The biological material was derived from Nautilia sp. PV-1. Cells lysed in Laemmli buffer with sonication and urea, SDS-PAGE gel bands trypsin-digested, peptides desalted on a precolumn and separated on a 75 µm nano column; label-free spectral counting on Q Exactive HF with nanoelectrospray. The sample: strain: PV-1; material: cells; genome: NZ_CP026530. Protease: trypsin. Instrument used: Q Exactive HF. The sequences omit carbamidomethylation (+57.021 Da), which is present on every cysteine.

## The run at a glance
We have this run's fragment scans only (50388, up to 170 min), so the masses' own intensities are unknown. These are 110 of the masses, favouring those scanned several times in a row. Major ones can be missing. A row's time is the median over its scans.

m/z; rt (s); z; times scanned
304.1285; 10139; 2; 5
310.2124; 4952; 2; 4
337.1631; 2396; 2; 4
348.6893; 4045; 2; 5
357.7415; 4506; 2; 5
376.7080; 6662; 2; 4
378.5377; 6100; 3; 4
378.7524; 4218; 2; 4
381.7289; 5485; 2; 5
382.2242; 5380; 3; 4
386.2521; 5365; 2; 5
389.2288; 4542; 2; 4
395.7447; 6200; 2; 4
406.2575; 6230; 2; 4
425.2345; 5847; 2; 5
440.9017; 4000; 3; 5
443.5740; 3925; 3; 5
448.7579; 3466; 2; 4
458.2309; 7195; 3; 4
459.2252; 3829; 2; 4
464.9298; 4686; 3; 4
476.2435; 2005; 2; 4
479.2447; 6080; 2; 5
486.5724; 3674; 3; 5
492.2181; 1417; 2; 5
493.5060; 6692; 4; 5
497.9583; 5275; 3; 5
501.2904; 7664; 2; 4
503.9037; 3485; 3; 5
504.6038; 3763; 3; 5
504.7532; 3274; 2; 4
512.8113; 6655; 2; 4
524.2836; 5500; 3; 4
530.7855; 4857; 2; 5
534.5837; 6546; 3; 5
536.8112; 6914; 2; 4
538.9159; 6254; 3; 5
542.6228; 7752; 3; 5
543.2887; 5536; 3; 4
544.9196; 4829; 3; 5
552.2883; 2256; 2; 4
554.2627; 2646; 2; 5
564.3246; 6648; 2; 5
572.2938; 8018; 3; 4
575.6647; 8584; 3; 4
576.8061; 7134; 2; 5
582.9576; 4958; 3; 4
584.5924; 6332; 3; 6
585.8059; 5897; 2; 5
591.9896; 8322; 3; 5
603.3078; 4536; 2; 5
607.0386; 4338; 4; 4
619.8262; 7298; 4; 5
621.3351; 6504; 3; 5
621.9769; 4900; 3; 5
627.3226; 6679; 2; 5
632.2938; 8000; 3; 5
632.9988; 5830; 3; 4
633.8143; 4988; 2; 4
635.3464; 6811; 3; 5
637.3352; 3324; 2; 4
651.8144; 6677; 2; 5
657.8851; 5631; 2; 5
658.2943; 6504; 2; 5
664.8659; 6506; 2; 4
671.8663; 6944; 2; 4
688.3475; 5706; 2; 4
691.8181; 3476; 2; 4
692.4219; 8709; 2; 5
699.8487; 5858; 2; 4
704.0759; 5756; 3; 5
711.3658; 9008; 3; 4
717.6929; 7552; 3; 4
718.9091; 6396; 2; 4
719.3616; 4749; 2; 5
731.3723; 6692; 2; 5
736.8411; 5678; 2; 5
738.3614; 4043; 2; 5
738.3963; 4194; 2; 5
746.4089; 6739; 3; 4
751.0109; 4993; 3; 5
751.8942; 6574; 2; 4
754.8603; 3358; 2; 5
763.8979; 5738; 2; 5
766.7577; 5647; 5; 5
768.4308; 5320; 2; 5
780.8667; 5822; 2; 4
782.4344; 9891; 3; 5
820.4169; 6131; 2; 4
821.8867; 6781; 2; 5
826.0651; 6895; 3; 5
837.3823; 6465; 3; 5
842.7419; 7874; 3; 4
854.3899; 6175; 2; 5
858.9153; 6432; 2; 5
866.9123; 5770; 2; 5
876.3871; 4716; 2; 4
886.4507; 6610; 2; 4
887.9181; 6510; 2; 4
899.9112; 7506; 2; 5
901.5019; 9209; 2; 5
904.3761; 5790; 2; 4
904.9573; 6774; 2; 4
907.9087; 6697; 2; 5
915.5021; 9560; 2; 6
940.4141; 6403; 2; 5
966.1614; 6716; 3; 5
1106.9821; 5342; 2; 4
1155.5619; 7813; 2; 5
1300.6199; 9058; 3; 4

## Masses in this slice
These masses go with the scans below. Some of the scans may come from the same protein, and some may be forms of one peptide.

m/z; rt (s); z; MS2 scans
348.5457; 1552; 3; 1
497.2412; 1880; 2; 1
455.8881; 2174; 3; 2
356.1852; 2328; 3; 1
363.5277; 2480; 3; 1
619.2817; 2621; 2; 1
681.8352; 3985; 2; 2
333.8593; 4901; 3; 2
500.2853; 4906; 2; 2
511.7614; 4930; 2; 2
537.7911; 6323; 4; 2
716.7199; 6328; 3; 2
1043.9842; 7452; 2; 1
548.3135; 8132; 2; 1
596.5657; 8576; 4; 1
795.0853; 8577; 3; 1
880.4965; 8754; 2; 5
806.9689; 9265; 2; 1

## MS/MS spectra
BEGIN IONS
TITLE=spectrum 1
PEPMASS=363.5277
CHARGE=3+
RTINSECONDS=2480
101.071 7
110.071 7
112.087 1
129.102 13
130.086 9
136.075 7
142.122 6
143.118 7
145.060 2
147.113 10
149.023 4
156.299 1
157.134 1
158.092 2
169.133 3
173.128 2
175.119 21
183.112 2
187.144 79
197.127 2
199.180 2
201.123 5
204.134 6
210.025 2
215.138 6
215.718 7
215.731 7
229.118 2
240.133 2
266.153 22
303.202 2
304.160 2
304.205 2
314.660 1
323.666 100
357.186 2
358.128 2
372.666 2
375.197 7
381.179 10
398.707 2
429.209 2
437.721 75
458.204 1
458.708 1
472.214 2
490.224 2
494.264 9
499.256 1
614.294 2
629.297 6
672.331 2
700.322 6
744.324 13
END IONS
Matches: {"TILDDRAER": "very strong"}
Protein: Proline--tRNA ligase (proS, B9LA07, Nautilia profundicola)
Matched peaks: {"112.087": "immonium R-NH3", "158.092": "y1-NH3", "175.119": "y1", "187.144": "a2", "197.127": "b2-H2O", "201.123": "internal LD-CO", "215.138": "b2", "229.118": "internal LD", "266.153": "y4++", "304.160": "y2", "314.660": "y5-H2O++", "323.666": "y5++", "357.186": "y3-H2O", "372.666": "y6-NH3++", "375.197": "y3", "381.179": "y6++", "429.209": "y7-NH3++", "437.721": "y7++", "472.214": "internal DRAE", "494.264": "y8++", "629.297": "y5-NH3", "744.324": "y6-NH3"}

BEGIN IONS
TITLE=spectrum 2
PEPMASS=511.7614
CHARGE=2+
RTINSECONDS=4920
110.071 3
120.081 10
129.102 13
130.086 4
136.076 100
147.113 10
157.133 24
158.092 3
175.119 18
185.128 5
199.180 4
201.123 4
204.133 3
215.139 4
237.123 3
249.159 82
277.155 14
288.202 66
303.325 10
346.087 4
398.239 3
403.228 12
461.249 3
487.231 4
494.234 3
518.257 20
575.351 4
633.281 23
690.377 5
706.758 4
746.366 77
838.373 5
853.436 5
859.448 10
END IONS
Matches: {"YIIDDDLR": "very strong"}
Protein: Proline--tRNA ligase (proS, B9LA07, Nautilia profundicola)
Matched peaks: {"136.076": "immonium Y", "158.092": "y1-NH3", "175.119": "y1", "249.159": "a2", "277.155": "b2", "288.202": "y2", "346.087": "internal DDD", "403.228": "y3", "518.257": "y4", "633.281": "y5", "746.366": "y6", "859.448": "y7"}

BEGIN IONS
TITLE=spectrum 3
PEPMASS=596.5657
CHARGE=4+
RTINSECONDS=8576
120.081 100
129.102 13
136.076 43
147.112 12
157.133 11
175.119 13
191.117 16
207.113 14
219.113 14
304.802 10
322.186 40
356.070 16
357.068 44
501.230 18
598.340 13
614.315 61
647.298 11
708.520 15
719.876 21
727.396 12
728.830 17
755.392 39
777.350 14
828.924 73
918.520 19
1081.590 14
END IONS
Matches: {"KDEQLIFAEDLYDKLTSAGVK": "strong"}
Protein: Proline--tRNA ligase (proS, B9LA07, Nautilia profundicola)
Matched peaks: {"120.081": "immonium F", "129.102": "y1-H2O", "136.076": "immonium Y", "147.112": "y1", "191.117": "internal FA-CO", "219.113": "internal FA", "501.230": "b4", "614.315": "b5", "719.876": "y13++", "727.396": "b6", "755.392": "y14++", "828.924": "y15++", "918.520": "y9", "1081.590": "y10"}

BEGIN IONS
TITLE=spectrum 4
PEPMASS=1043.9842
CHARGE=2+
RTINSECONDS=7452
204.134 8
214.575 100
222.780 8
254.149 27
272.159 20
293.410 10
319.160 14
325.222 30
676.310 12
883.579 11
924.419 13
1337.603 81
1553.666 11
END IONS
Matches: {"LGTVYSEPMNATFLDEN[Deamidated]GK": "strong"}
Protein: Proline--tRNA ligase (proS, B9LA07, Nautilia profundicola)
Matched peaks: {"204.134": "y2", "254.149": "b3-H2O", "272.159": "b3", "319.160": "y3", "676.310": "y6", "924.419": "y8", "1337.603": "y12", "1553.666": "y14"}

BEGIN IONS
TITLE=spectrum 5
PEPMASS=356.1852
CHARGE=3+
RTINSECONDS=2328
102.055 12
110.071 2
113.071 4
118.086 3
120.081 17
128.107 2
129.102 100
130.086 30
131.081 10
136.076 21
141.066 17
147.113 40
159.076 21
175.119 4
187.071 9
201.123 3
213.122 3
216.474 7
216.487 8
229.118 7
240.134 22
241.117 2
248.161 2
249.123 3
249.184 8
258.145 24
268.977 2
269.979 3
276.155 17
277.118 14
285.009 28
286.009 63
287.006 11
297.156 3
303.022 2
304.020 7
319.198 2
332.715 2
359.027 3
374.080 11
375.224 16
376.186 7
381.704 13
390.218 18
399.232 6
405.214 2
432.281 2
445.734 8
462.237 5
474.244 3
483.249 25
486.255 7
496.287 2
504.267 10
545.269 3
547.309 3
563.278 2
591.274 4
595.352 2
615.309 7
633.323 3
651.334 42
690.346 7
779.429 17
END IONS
Matches: {"TGEKFEVEK": "very strong"}
Protein: Proline--tRNA ligase (proS, B9LA07, Nautilia profundicola)
Matched peaks: {"102.055": "immonium E", "120.081": "immonium F", "129.102": "y1-H2O", "130.086": "y1-NH3", "131.081": "a2", "141.066": "b2-H2O", "147.113": "y1", "159.076": "b2", "187.071": "internal GE", "201.123": "internal EV-CO", "229.118": "internal EV", "249.123": "internal FE-CO", "258.145": "y2-H2O", "276.155": "y2", "277.118": "internal FE", "375.224": "y3", "376.186": "internal FEV", "381.704": "y6-NH3++", "390.218": "y6++", "405.214": "internal EKF", "445.734": "y7-H2O++", "462.237": "internal GEKF", "474.244": "y8-H2O++", "483.249": "y8++", "486.255": "y4-H2O", "504.267": "y4", "545.269": "b5-H2O", "563.278": "b5", "633.323": "y5-H2O", "651.334": "y5", "779.429": "y6"}

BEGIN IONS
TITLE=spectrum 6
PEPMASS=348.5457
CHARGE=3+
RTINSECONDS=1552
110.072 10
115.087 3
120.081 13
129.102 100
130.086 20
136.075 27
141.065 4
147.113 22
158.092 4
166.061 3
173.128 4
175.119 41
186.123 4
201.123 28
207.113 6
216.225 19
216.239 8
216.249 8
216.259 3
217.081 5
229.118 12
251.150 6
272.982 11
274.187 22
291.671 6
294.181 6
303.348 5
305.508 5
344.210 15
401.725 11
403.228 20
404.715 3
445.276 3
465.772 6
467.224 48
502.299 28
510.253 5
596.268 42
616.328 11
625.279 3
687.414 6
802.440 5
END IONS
Matches: {"LKDGKVEVR": "very strong"}
Protein: Proline--tRNA ligase (proS, B9LA07, Nautilia profundicola)
Matched peaks: {"158.092": "y1-NH3", "175.119": "y1", "274.187": "y2", "344.210": "y6++", "401.725": "y7++", "403.228": "y3", "465.772": "y8++", "502.299": "y4", "687.414": "y6", "802.440": "y7"}

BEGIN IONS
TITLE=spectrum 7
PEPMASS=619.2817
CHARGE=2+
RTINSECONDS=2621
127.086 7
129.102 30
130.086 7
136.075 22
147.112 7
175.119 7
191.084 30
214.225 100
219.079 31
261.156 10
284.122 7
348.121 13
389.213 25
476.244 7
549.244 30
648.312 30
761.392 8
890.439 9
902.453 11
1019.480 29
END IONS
Matches: {"M[Oxidation]AEELVCGANK": "very strong"}
Protein: Proline--tRNA ligase (proS, B9LA07, Nautilia profundicola)
Matched peaks: {"129.102": "y1-H2O", "130.086": "y1-NH3", "147.112": "y1", "191.084": "a2", "219.079": "b2", "261.156": "y2", "284.122": "b3-CH4SO", "348.121": "b3", "389.213": "y4", "549.244": "y5", "648.312": "y6", "761.392": "y7", "890.439": "y8", "1019.480": "y9"}

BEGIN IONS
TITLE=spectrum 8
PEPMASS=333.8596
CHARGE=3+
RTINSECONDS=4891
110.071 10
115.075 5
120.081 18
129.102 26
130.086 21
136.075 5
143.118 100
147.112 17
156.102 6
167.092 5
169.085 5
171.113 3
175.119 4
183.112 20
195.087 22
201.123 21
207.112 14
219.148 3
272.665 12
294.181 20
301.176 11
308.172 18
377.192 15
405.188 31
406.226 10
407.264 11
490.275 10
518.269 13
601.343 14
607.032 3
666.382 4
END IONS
Matches: {"GIEVGHIFK": "very strong"}
Protein: Proline--tRNA ligase (proS, B9LA07, Nautilia profundicola)
Matched peaks: {"110.071": "immonium H", "120.081": "immonium F", "129.102": "y1-H2O", "130.086": "y1-NH3", "143.118": "a2", "147.112": "y1", "167.092": "internal GH-CO", "171.113": "b2", "195.087": "internal GH", "272.665": "y4++", "294.181": "y2", "301.176": "y5++", "308.172": "internal GHI", "406.226": "y7-H2O++", "407.264": "y3", "601.343": "y5"}

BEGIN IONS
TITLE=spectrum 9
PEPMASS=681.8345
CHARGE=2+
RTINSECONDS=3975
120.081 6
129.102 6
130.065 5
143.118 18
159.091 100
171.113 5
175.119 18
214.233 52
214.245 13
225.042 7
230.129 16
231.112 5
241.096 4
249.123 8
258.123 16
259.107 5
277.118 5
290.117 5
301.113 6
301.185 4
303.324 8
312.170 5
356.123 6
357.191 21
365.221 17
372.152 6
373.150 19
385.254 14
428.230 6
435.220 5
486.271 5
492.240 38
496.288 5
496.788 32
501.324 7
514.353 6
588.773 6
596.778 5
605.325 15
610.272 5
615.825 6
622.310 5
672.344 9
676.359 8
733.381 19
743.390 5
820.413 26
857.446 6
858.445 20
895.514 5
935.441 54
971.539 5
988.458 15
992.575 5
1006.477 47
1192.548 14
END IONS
Matches: {"AVWADSGAIGGSGSK": "very strong"}
Protein: Proline--tRNA ligase (proS, B9LA07, Nautilia profundicola)
Matched peaks: {"129.102": "y1-H2O", "143.118": "a2", "159.091": "immonium W", "171.113": "b2", "230.129": "internal WA-CO", "258.123": "internal WA", "357.191": "b3", "373.150": "internal WAD", "428.230": "b4", "435.220": "y5", "492.240": "y6", "596.778": "y13++", "605.325": "y7", "676.359": "y8", "733.381": "y9", "820.413": "y10", "935.441": "y11", "988.458": "y12-H2O", "1006.477": "y12", "1192.548": "y13"}

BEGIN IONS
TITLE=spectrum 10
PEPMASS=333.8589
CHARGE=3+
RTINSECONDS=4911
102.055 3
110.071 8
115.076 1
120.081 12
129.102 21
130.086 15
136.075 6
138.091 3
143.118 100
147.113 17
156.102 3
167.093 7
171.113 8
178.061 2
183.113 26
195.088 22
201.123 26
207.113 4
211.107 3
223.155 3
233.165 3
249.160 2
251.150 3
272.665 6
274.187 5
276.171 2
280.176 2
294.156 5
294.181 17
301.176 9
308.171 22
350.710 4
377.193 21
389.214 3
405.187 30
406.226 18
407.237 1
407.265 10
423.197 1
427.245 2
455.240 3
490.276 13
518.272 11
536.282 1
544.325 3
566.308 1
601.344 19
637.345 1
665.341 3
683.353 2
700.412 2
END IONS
Same precursor as scan 8 and at about the same time. Shared peaks include that scan's b2, y1, y2, y3, y4++, y5 and y5++.
Matches: {"GIEVGHIFK": "very strong"}
Protein: Proline--tRNA ligase (proS, B9LA07, Nautilia profundicola)
Matched peaks: {"102.055": "immonium E", "110.071": "immonium H", "120.081": "immonium F", "129.102": "y1-H2O", "130.086": "y1-NH3", "143.118": "a2", "147.113": "y1", "167.093": "internal GH-CO", "171.113": "b2", "195.088": "internal GH", "223.155": "internal HI-CO", "251.150": "internal HI", "272.665": "y4++", "276.171": "y2-H2O", "294.156": "internal VGH", "294.181": "y2", "301.176": "y5++", "308.171": "internal GHI", "350.710": "y6++", "406.226": "y7-H2O++", "407.237": "internal VGHI", "407.265": "y3", "423.197": "internal EVGH", "455.240": "internal GHIF", "544.325": "y4", "601.344": "y5", "700.412": "y6"}

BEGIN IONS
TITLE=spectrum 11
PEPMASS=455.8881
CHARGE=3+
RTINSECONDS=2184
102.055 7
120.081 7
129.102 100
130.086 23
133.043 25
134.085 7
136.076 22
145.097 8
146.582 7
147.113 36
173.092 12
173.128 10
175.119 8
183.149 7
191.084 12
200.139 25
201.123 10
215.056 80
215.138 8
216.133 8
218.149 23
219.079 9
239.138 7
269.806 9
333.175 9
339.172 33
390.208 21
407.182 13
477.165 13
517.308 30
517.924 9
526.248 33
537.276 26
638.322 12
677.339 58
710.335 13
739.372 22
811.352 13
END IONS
Relative to scan 7, the neutral mass is about 128.09 Da heavier. Recurring here: scan 7's b2 and y1. Shifted by that mass: that scan's y4 to 517.308 (y5 here), y5 to 677.339 (y6 here).
Matches: {"M[Oxidation]AEELVCGANKK": "strong"}
Protein: Proline--tRNA ligase (proS, B9LA07, Nautilia profundicola)
Matched peaks: {"102.055": "immonium E", "129.102": "y1-H2O", "130.086": "y1-NH3", "133.043": "immonium C(cam)", "147.113": "y1", "191.084": "a2", "219.079": "b2", "339.172": "y6++", "477.165": "b4", "517.308": "y5", "526.248": "b5-CH4SO", "677.339": "y6"}

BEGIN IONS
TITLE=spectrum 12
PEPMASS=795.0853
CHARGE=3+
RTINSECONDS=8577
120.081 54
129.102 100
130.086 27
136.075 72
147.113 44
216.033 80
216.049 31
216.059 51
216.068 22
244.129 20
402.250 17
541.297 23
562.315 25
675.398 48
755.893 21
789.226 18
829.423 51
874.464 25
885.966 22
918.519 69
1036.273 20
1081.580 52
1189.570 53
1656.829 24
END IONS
Same neutral mass as scan 3, at another charge and at about the same time. Recurring here: scan 3's y1, y9 and y10.
Matches: {"KDEQLIFAEDLYDKLTSAGVK": "very strong"}
Protein: Proline--tRNA ligase (proS, B9LA07, Nautilia profundicola)
Matched peaks: {"120.081": "immonium F", "129.102": "y1-H2O", "130.086": "y1-NH3", "136.075": "immonium Y", "147.113": "y1", "244.129": "b2", "402.250": "y8++", "541.297": "y10++", "562.315": "y6", "675.398": "y7", "874.464": "b7", "918.519": "y9", "1081.580": "y10", "1189.570": "b10", "1656.829": "y15"}

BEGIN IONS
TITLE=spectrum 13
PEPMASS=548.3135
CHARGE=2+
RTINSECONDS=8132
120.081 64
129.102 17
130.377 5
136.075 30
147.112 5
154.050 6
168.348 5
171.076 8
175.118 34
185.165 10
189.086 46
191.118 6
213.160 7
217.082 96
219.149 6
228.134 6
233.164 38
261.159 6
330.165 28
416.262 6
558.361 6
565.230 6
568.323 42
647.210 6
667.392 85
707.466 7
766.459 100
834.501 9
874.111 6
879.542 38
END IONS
Matches: {"SEIVVFFVR": "very strong"}
Protein: Proline--tRNA ligase (proS, B9LA07, Nautilia profundicola)
Matched peaks: {"120.081": "immonium F", "175.118": "y1", "185.165": "internal IV-CO", "189.086": "a2", "213.160": "internal IV", "217.082": "b2", "330.165": "b3", "568.323": "y4", "667.392": "y5", "766.459": "y6", "879.542": "y7"}

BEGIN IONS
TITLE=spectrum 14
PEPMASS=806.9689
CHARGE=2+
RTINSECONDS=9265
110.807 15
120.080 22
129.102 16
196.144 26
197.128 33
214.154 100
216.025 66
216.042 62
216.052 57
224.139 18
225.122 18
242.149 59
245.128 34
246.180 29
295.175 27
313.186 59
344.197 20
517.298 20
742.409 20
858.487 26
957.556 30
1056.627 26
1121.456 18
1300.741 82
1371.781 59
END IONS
Matches: {"QIAPFVVDIIVGDVK": "very strong"}
Protein: Proline--tRNA ligase (proS, B9LA07, Nautilia profundicola)
Matched peaks: {"120.080": "immonium F", "129.102": "y1-H2O", "214.154": "a2", "224.139": "b2-H2O", "225.122": "b2-NH3", "242.149": "b2", "245.128": "internal PF", "246.180": "y2", "295.175": "b3-H2O", "313.186": "b3", "344.197": "internal PFV", "517.298": "y5", "858.487": "y8", "957.556": "y9", "1056.627": "y10", "1300.741": "y12", "1371.781": "y13"}

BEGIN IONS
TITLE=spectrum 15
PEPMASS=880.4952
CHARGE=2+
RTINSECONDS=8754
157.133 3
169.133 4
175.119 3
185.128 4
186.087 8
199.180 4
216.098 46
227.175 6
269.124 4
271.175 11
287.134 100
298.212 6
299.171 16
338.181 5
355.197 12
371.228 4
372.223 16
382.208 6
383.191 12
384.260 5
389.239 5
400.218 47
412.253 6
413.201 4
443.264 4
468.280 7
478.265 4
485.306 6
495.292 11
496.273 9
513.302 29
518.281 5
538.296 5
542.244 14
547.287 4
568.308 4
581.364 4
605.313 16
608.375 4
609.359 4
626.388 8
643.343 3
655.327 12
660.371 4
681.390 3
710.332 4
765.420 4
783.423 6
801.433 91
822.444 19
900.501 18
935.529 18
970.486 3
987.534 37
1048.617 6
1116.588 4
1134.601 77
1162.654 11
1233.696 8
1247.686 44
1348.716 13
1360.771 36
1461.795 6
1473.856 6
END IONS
Matches: {"GAGLLDANLLGNLTVYR": "strong"}
Protein: Proline--tRNA ligase (proS, B9LA07, Nautilia profundicola)
Matched peaks: {"175.119": "y1", "186.087": "b3", "271.175": "a4", "299.171": "b4", "338.181": "y2", "384.260": "a5", "412.253": "b5", "538.296": "y4", "765.420": "y6", "822.444": "y7", "935.529": "y8", "1048.617": "y9", "1162.654": "y10", "1233.696": "y11", "1348.716": "y12", "1461.795": "y13"}

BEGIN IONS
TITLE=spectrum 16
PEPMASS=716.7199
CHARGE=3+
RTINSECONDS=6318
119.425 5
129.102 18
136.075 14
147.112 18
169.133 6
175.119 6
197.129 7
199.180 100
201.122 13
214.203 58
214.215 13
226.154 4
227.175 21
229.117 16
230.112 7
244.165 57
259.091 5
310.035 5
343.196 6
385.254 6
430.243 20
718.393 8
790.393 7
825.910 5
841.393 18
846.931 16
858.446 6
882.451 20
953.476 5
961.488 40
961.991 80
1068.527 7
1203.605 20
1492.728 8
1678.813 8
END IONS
Matches: {"LISAAIEQNHDDKGIIWPK": "strong"}
Protein: Proline--tRNA ligase (proS, B9LA07, Nautilia profundicola)
Matched peaks: {"129.102": "y1-H2O", "147.112": "y1", "199.180": "a2", "201.122": "internal IS", "226.154": "y2-H2O", "227.175": "b2", "230.112": "internal SAA", "244.165": "y2", "343.196": "internal ISAA", "430.243": "y3", "790.393": "y13++", "846.931": "y14++", "882.451": "y15++", "961.488": "y17++", "961.991": "y17++ iso1", "1492.728": "b14"}

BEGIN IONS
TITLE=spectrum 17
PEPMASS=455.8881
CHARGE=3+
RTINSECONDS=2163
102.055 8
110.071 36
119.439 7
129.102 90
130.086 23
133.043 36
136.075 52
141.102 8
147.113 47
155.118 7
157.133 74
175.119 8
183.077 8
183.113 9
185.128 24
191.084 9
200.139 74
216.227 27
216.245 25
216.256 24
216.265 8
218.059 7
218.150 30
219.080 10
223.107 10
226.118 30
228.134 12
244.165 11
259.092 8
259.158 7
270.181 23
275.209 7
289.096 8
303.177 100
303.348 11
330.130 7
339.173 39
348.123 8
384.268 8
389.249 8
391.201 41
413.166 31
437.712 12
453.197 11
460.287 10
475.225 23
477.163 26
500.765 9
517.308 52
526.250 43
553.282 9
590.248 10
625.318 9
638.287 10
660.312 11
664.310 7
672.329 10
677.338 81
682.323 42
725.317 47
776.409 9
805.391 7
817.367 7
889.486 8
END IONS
The same precursor as scan 11 and at about the same time. The peaks in common include that scan's b2, b4, y1, y5, y6 and y6++.
Matches: {"M[Oxidation]AEELVCGANKK": "very strong"}
Protein: Proline--tRNA ligase (proS, B9LA07, Nautilia profundicola)
Matched peaks: {"102.055": "immonium E", "129.102": "y1-H2O", "130.086": "y1-NH3", "133.043": "immonium C(cam)", "147.113": "y1", "191.084": "a2", "219.080": "b2", "259.158": "y5++", "275.209": "y2", "289.096": "internal CGA", "330.130": "internal AEE", "339.173": "y6++", "348.123": "b3", "389.249": "y3", "413.166": "b4-CH4SO", "460.287": "y4", "477.163": "b4", "500.765": "y9-H2O++", "517.308": "y5", "526.250": "b5-CH4SO", "590.248": "b5", "625.318": "b6-CH4SO", "660.312": "y6-NH3", "677.338": "y6", "776.409": "y7", "889.486": "y8"}

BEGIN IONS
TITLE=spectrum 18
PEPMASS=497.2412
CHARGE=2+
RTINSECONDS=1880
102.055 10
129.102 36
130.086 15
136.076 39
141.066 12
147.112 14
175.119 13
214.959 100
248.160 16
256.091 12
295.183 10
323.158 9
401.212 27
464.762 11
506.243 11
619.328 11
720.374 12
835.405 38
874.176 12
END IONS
Matches: {"GTDTLEETK": "very strong"}
Protein: Proline--tRNA ligase (proS, B9LA07, Nautilia profundicola)
Matched peaks: {"102.055": "immonium E", "129.102": "y1-H2O", "130.086": "y1-NH3", "141.066": "b2-H2O", "147.112": "y1", "248.160": "y2", "256.091": "b3-H2O", "506.243": "y4", "619.328": "y5", "720.374": "y6", "835.405": "y7"}

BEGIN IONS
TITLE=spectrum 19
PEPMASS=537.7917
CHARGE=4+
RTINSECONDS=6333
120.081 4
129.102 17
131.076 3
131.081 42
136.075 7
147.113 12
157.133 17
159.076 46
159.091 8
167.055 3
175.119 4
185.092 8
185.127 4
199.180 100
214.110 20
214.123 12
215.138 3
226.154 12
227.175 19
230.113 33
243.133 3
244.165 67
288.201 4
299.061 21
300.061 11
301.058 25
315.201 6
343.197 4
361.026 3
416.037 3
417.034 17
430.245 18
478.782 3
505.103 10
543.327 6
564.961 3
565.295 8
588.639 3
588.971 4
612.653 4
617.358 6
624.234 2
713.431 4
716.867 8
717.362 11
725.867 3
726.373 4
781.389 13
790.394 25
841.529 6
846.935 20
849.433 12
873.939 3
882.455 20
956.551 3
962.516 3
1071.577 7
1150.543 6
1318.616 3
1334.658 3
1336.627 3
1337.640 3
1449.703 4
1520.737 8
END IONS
Same neutral mass as scan 16, in a different charge state and at about the same time. Shared peaks include scan 16's b2, y1, y2, y3, y13++, y14++ and y15++.
Matches: {"LISAAIEQNHDDKGIIWPK": "very strong"}
Protein: Proline--tRNA ligase (proS, B9LA07, Nautilia profundicola)
Matched peaks: {"129.102": "y1-H2O", "131.081": "internal SA-CO", "147.113": "y1", "157.133": "internal AI-CO", "159.076": "internal SA", "159.091": "immonium W", "185.127": "internal AI", "199.180": "a2", "215.138": "internal IE-CO", "226.154": "y2-H2O", "227.175": "b2", "230.113": "internal SAA", "243.133": "internal IE", "244.165": "y2", "343.197": "internal ISAA", "430.245": "y3", "478.782": "y8++", "543.327": "y4", "564.961": "y14+++", "588.639": "y15+++", "588.971": "y15+++ iso1", "713.431": "y6", "716.867": "y12-H2O++", "717.362": "y12-NH3++", "725.867": "y12++", "726.373": "y12++ iso1", "781.389": "y13-H2O++", "790.394": "y13++", "841.529": "y7", "846.935": "y14++", "873.939": "y15-NH3++", "882.455": "y15++", "956.551": "y8", "1071.577": "y9"}

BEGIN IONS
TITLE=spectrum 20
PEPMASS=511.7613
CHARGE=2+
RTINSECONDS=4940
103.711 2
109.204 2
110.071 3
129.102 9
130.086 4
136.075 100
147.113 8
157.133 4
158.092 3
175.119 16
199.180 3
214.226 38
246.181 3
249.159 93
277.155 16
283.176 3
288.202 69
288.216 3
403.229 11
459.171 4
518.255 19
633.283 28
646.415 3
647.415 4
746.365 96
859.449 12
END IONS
Same precursor as scan 2 and at about the same time. The peaks in common include that scan's b2, y1, y2, y3, y4, y5, y6 and y7.
Matches: {"YIIDDDLR": "very strong"}
Protein: Proline--tRNA ligase (proS, B9LA07, Nautilia profundicola)
Matched peaks: {"136.075": "immonium Y", "158.092": "y1-NH3", "175.119": "y1", "249.159": "a2", "277.155": "b2", "288.202": "y2", "403.229": "y3", "459.171": "internal IDDD", "518.255": "y4", "633.283": "y5", "746.365": "y6", "859.449": "y7"}

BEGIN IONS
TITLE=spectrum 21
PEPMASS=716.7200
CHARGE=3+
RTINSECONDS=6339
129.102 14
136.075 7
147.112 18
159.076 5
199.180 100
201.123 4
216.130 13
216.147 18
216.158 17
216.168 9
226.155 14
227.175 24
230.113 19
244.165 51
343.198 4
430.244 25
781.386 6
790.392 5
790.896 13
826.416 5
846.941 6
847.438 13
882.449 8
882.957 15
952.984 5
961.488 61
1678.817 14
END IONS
Same precursor as scan 16 and at about the same time. Shared peaks include scan 16's b2, y1, y2, y3, y13++, y14++, y15++ and y17++.
Matches: {"LISAAIEQNHDDKGIIWPK": "strong"}
Protein: Proline--tRNA ligase (proS, B9LA07, Nautilia profundicola)
Matched peaks: {"129.102": "y1-H2O", "147.112": "y1", "159.076": "internal SA", "199.180": "a2", "201.123": "internal IS", "226.155": "y2-H2O", "227.175": "b2", "230.113": "internal SAA", "244.165": "y2", "343.198": "internal ISAA", "430.244": "y3", "781.386": "y13-H2O++", "790.392": "y13++", "846.941": "y14++", "882.449": "y15++", "882.957": "y15++ iso1", "952.984": "b17++", "961.488": "y17++"}

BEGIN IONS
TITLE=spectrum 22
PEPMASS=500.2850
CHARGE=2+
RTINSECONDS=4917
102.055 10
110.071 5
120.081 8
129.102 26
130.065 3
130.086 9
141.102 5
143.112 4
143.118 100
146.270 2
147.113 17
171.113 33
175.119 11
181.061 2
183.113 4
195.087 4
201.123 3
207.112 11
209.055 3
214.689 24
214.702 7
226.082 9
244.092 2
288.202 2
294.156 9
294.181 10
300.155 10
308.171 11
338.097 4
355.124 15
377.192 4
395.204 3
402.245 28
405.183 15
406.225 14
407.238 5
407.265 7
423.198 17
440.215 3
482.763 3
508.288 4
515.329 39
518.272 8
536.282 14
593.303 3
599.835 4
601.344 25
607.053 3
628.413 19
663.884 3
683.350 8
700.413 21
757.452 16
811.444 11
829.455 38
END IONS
The same neutral mass as scan 10, in a different charge state and at about the same time. Shared peaks include that scan's b2, y1, y2, y3, y5 and y6.
Matches: {"GIEVGHIFK": "very strong"}
Protein: Proline--tRNA ligase (proS, B9LA07, Nautilia profundicola)
Matched peaks: {"102.055": "immonium E", "110.071": "immonium H", "120.081": "immonium F", "129.102": "y1-H2O", "130.086": "y1-NH3", "143.118": "a2", "147.113": "y1", "171.113": "b2", "195.087": "internal GH", "294.156": "internal VGH", "294.181": "y2", "300.155": "b3", "308.171": "internal GHI", "406.225": "y7-H2O++", "407.238": "internal VGHI", "407.265": "y3", "423.198": "internal EVGH", "593.303": "b6", "601.344": "y5", "700.413": "y6", "811.444": "y7-H2O", "829.455": "y7"}
Probable second peptide in the scan: ENELINLR, 2+, precursor 500.77. Ions: y1 175.119, b2 244.092, y2 288.202, y3 402.245, y4 515.329, y5 628.413, y6 757.452

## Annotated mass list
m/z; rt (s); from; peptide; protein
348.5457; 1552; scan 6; LKDGKVEVR; proS
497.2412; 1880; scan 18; GTDTLEETK; proS
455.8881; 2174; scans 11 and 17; M[Oxidation]AEELVCGANKK; proS
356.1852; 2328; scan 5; TGEKFEVEK; proS
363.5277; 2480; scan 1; TILDDRAER; proS
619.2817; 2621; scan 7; M[Oxidation]AEELVCGANK; proS
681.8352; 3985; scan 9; AVWADSGAIGGSGSK; proS
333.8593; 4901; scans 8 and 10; GIEVGHIFK; proS
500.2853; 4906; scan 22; GIEVGHIFK; proS
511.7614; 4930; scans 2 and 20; YIIDDDLR; proS
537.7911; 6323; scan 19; LISAAIEQNHDDKGIIWPK; proS
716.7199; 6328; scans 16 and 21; LISAAIEQNHDDKGIIWPK; proS
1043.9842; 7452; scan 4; LGTVYSEPMNATFLDEN[Deamidated]GK; proS
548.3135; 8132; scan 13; SEIVVFFVR; proS
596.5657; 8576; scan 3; KDEQLIFAEDLYDKLTSAGVK; proS
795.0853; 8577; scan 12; KDEQLIFAEDLYDKLTSAGVK; proS
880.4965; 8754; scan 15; GAGLLDANLLGNLTVYR; proS
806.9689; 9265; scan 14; QIAPFVVDIIVGDVK; proS

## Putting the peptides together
- Scans 1, 2, 3, 4, 5, 6, 7, 8, 9, 10, 11, 12, 13, 14, 15, 16, 17, 18, 19, 20, 21 and 22: 15 peptides of Proline--tRNA ligase (proS, B9LA07, Nautilia profundicola). These scans cover residues 194-208, 292-309, 348-367, 373-389, 412-439, 455-518, 541-549 and 553-561 of its 574 residues.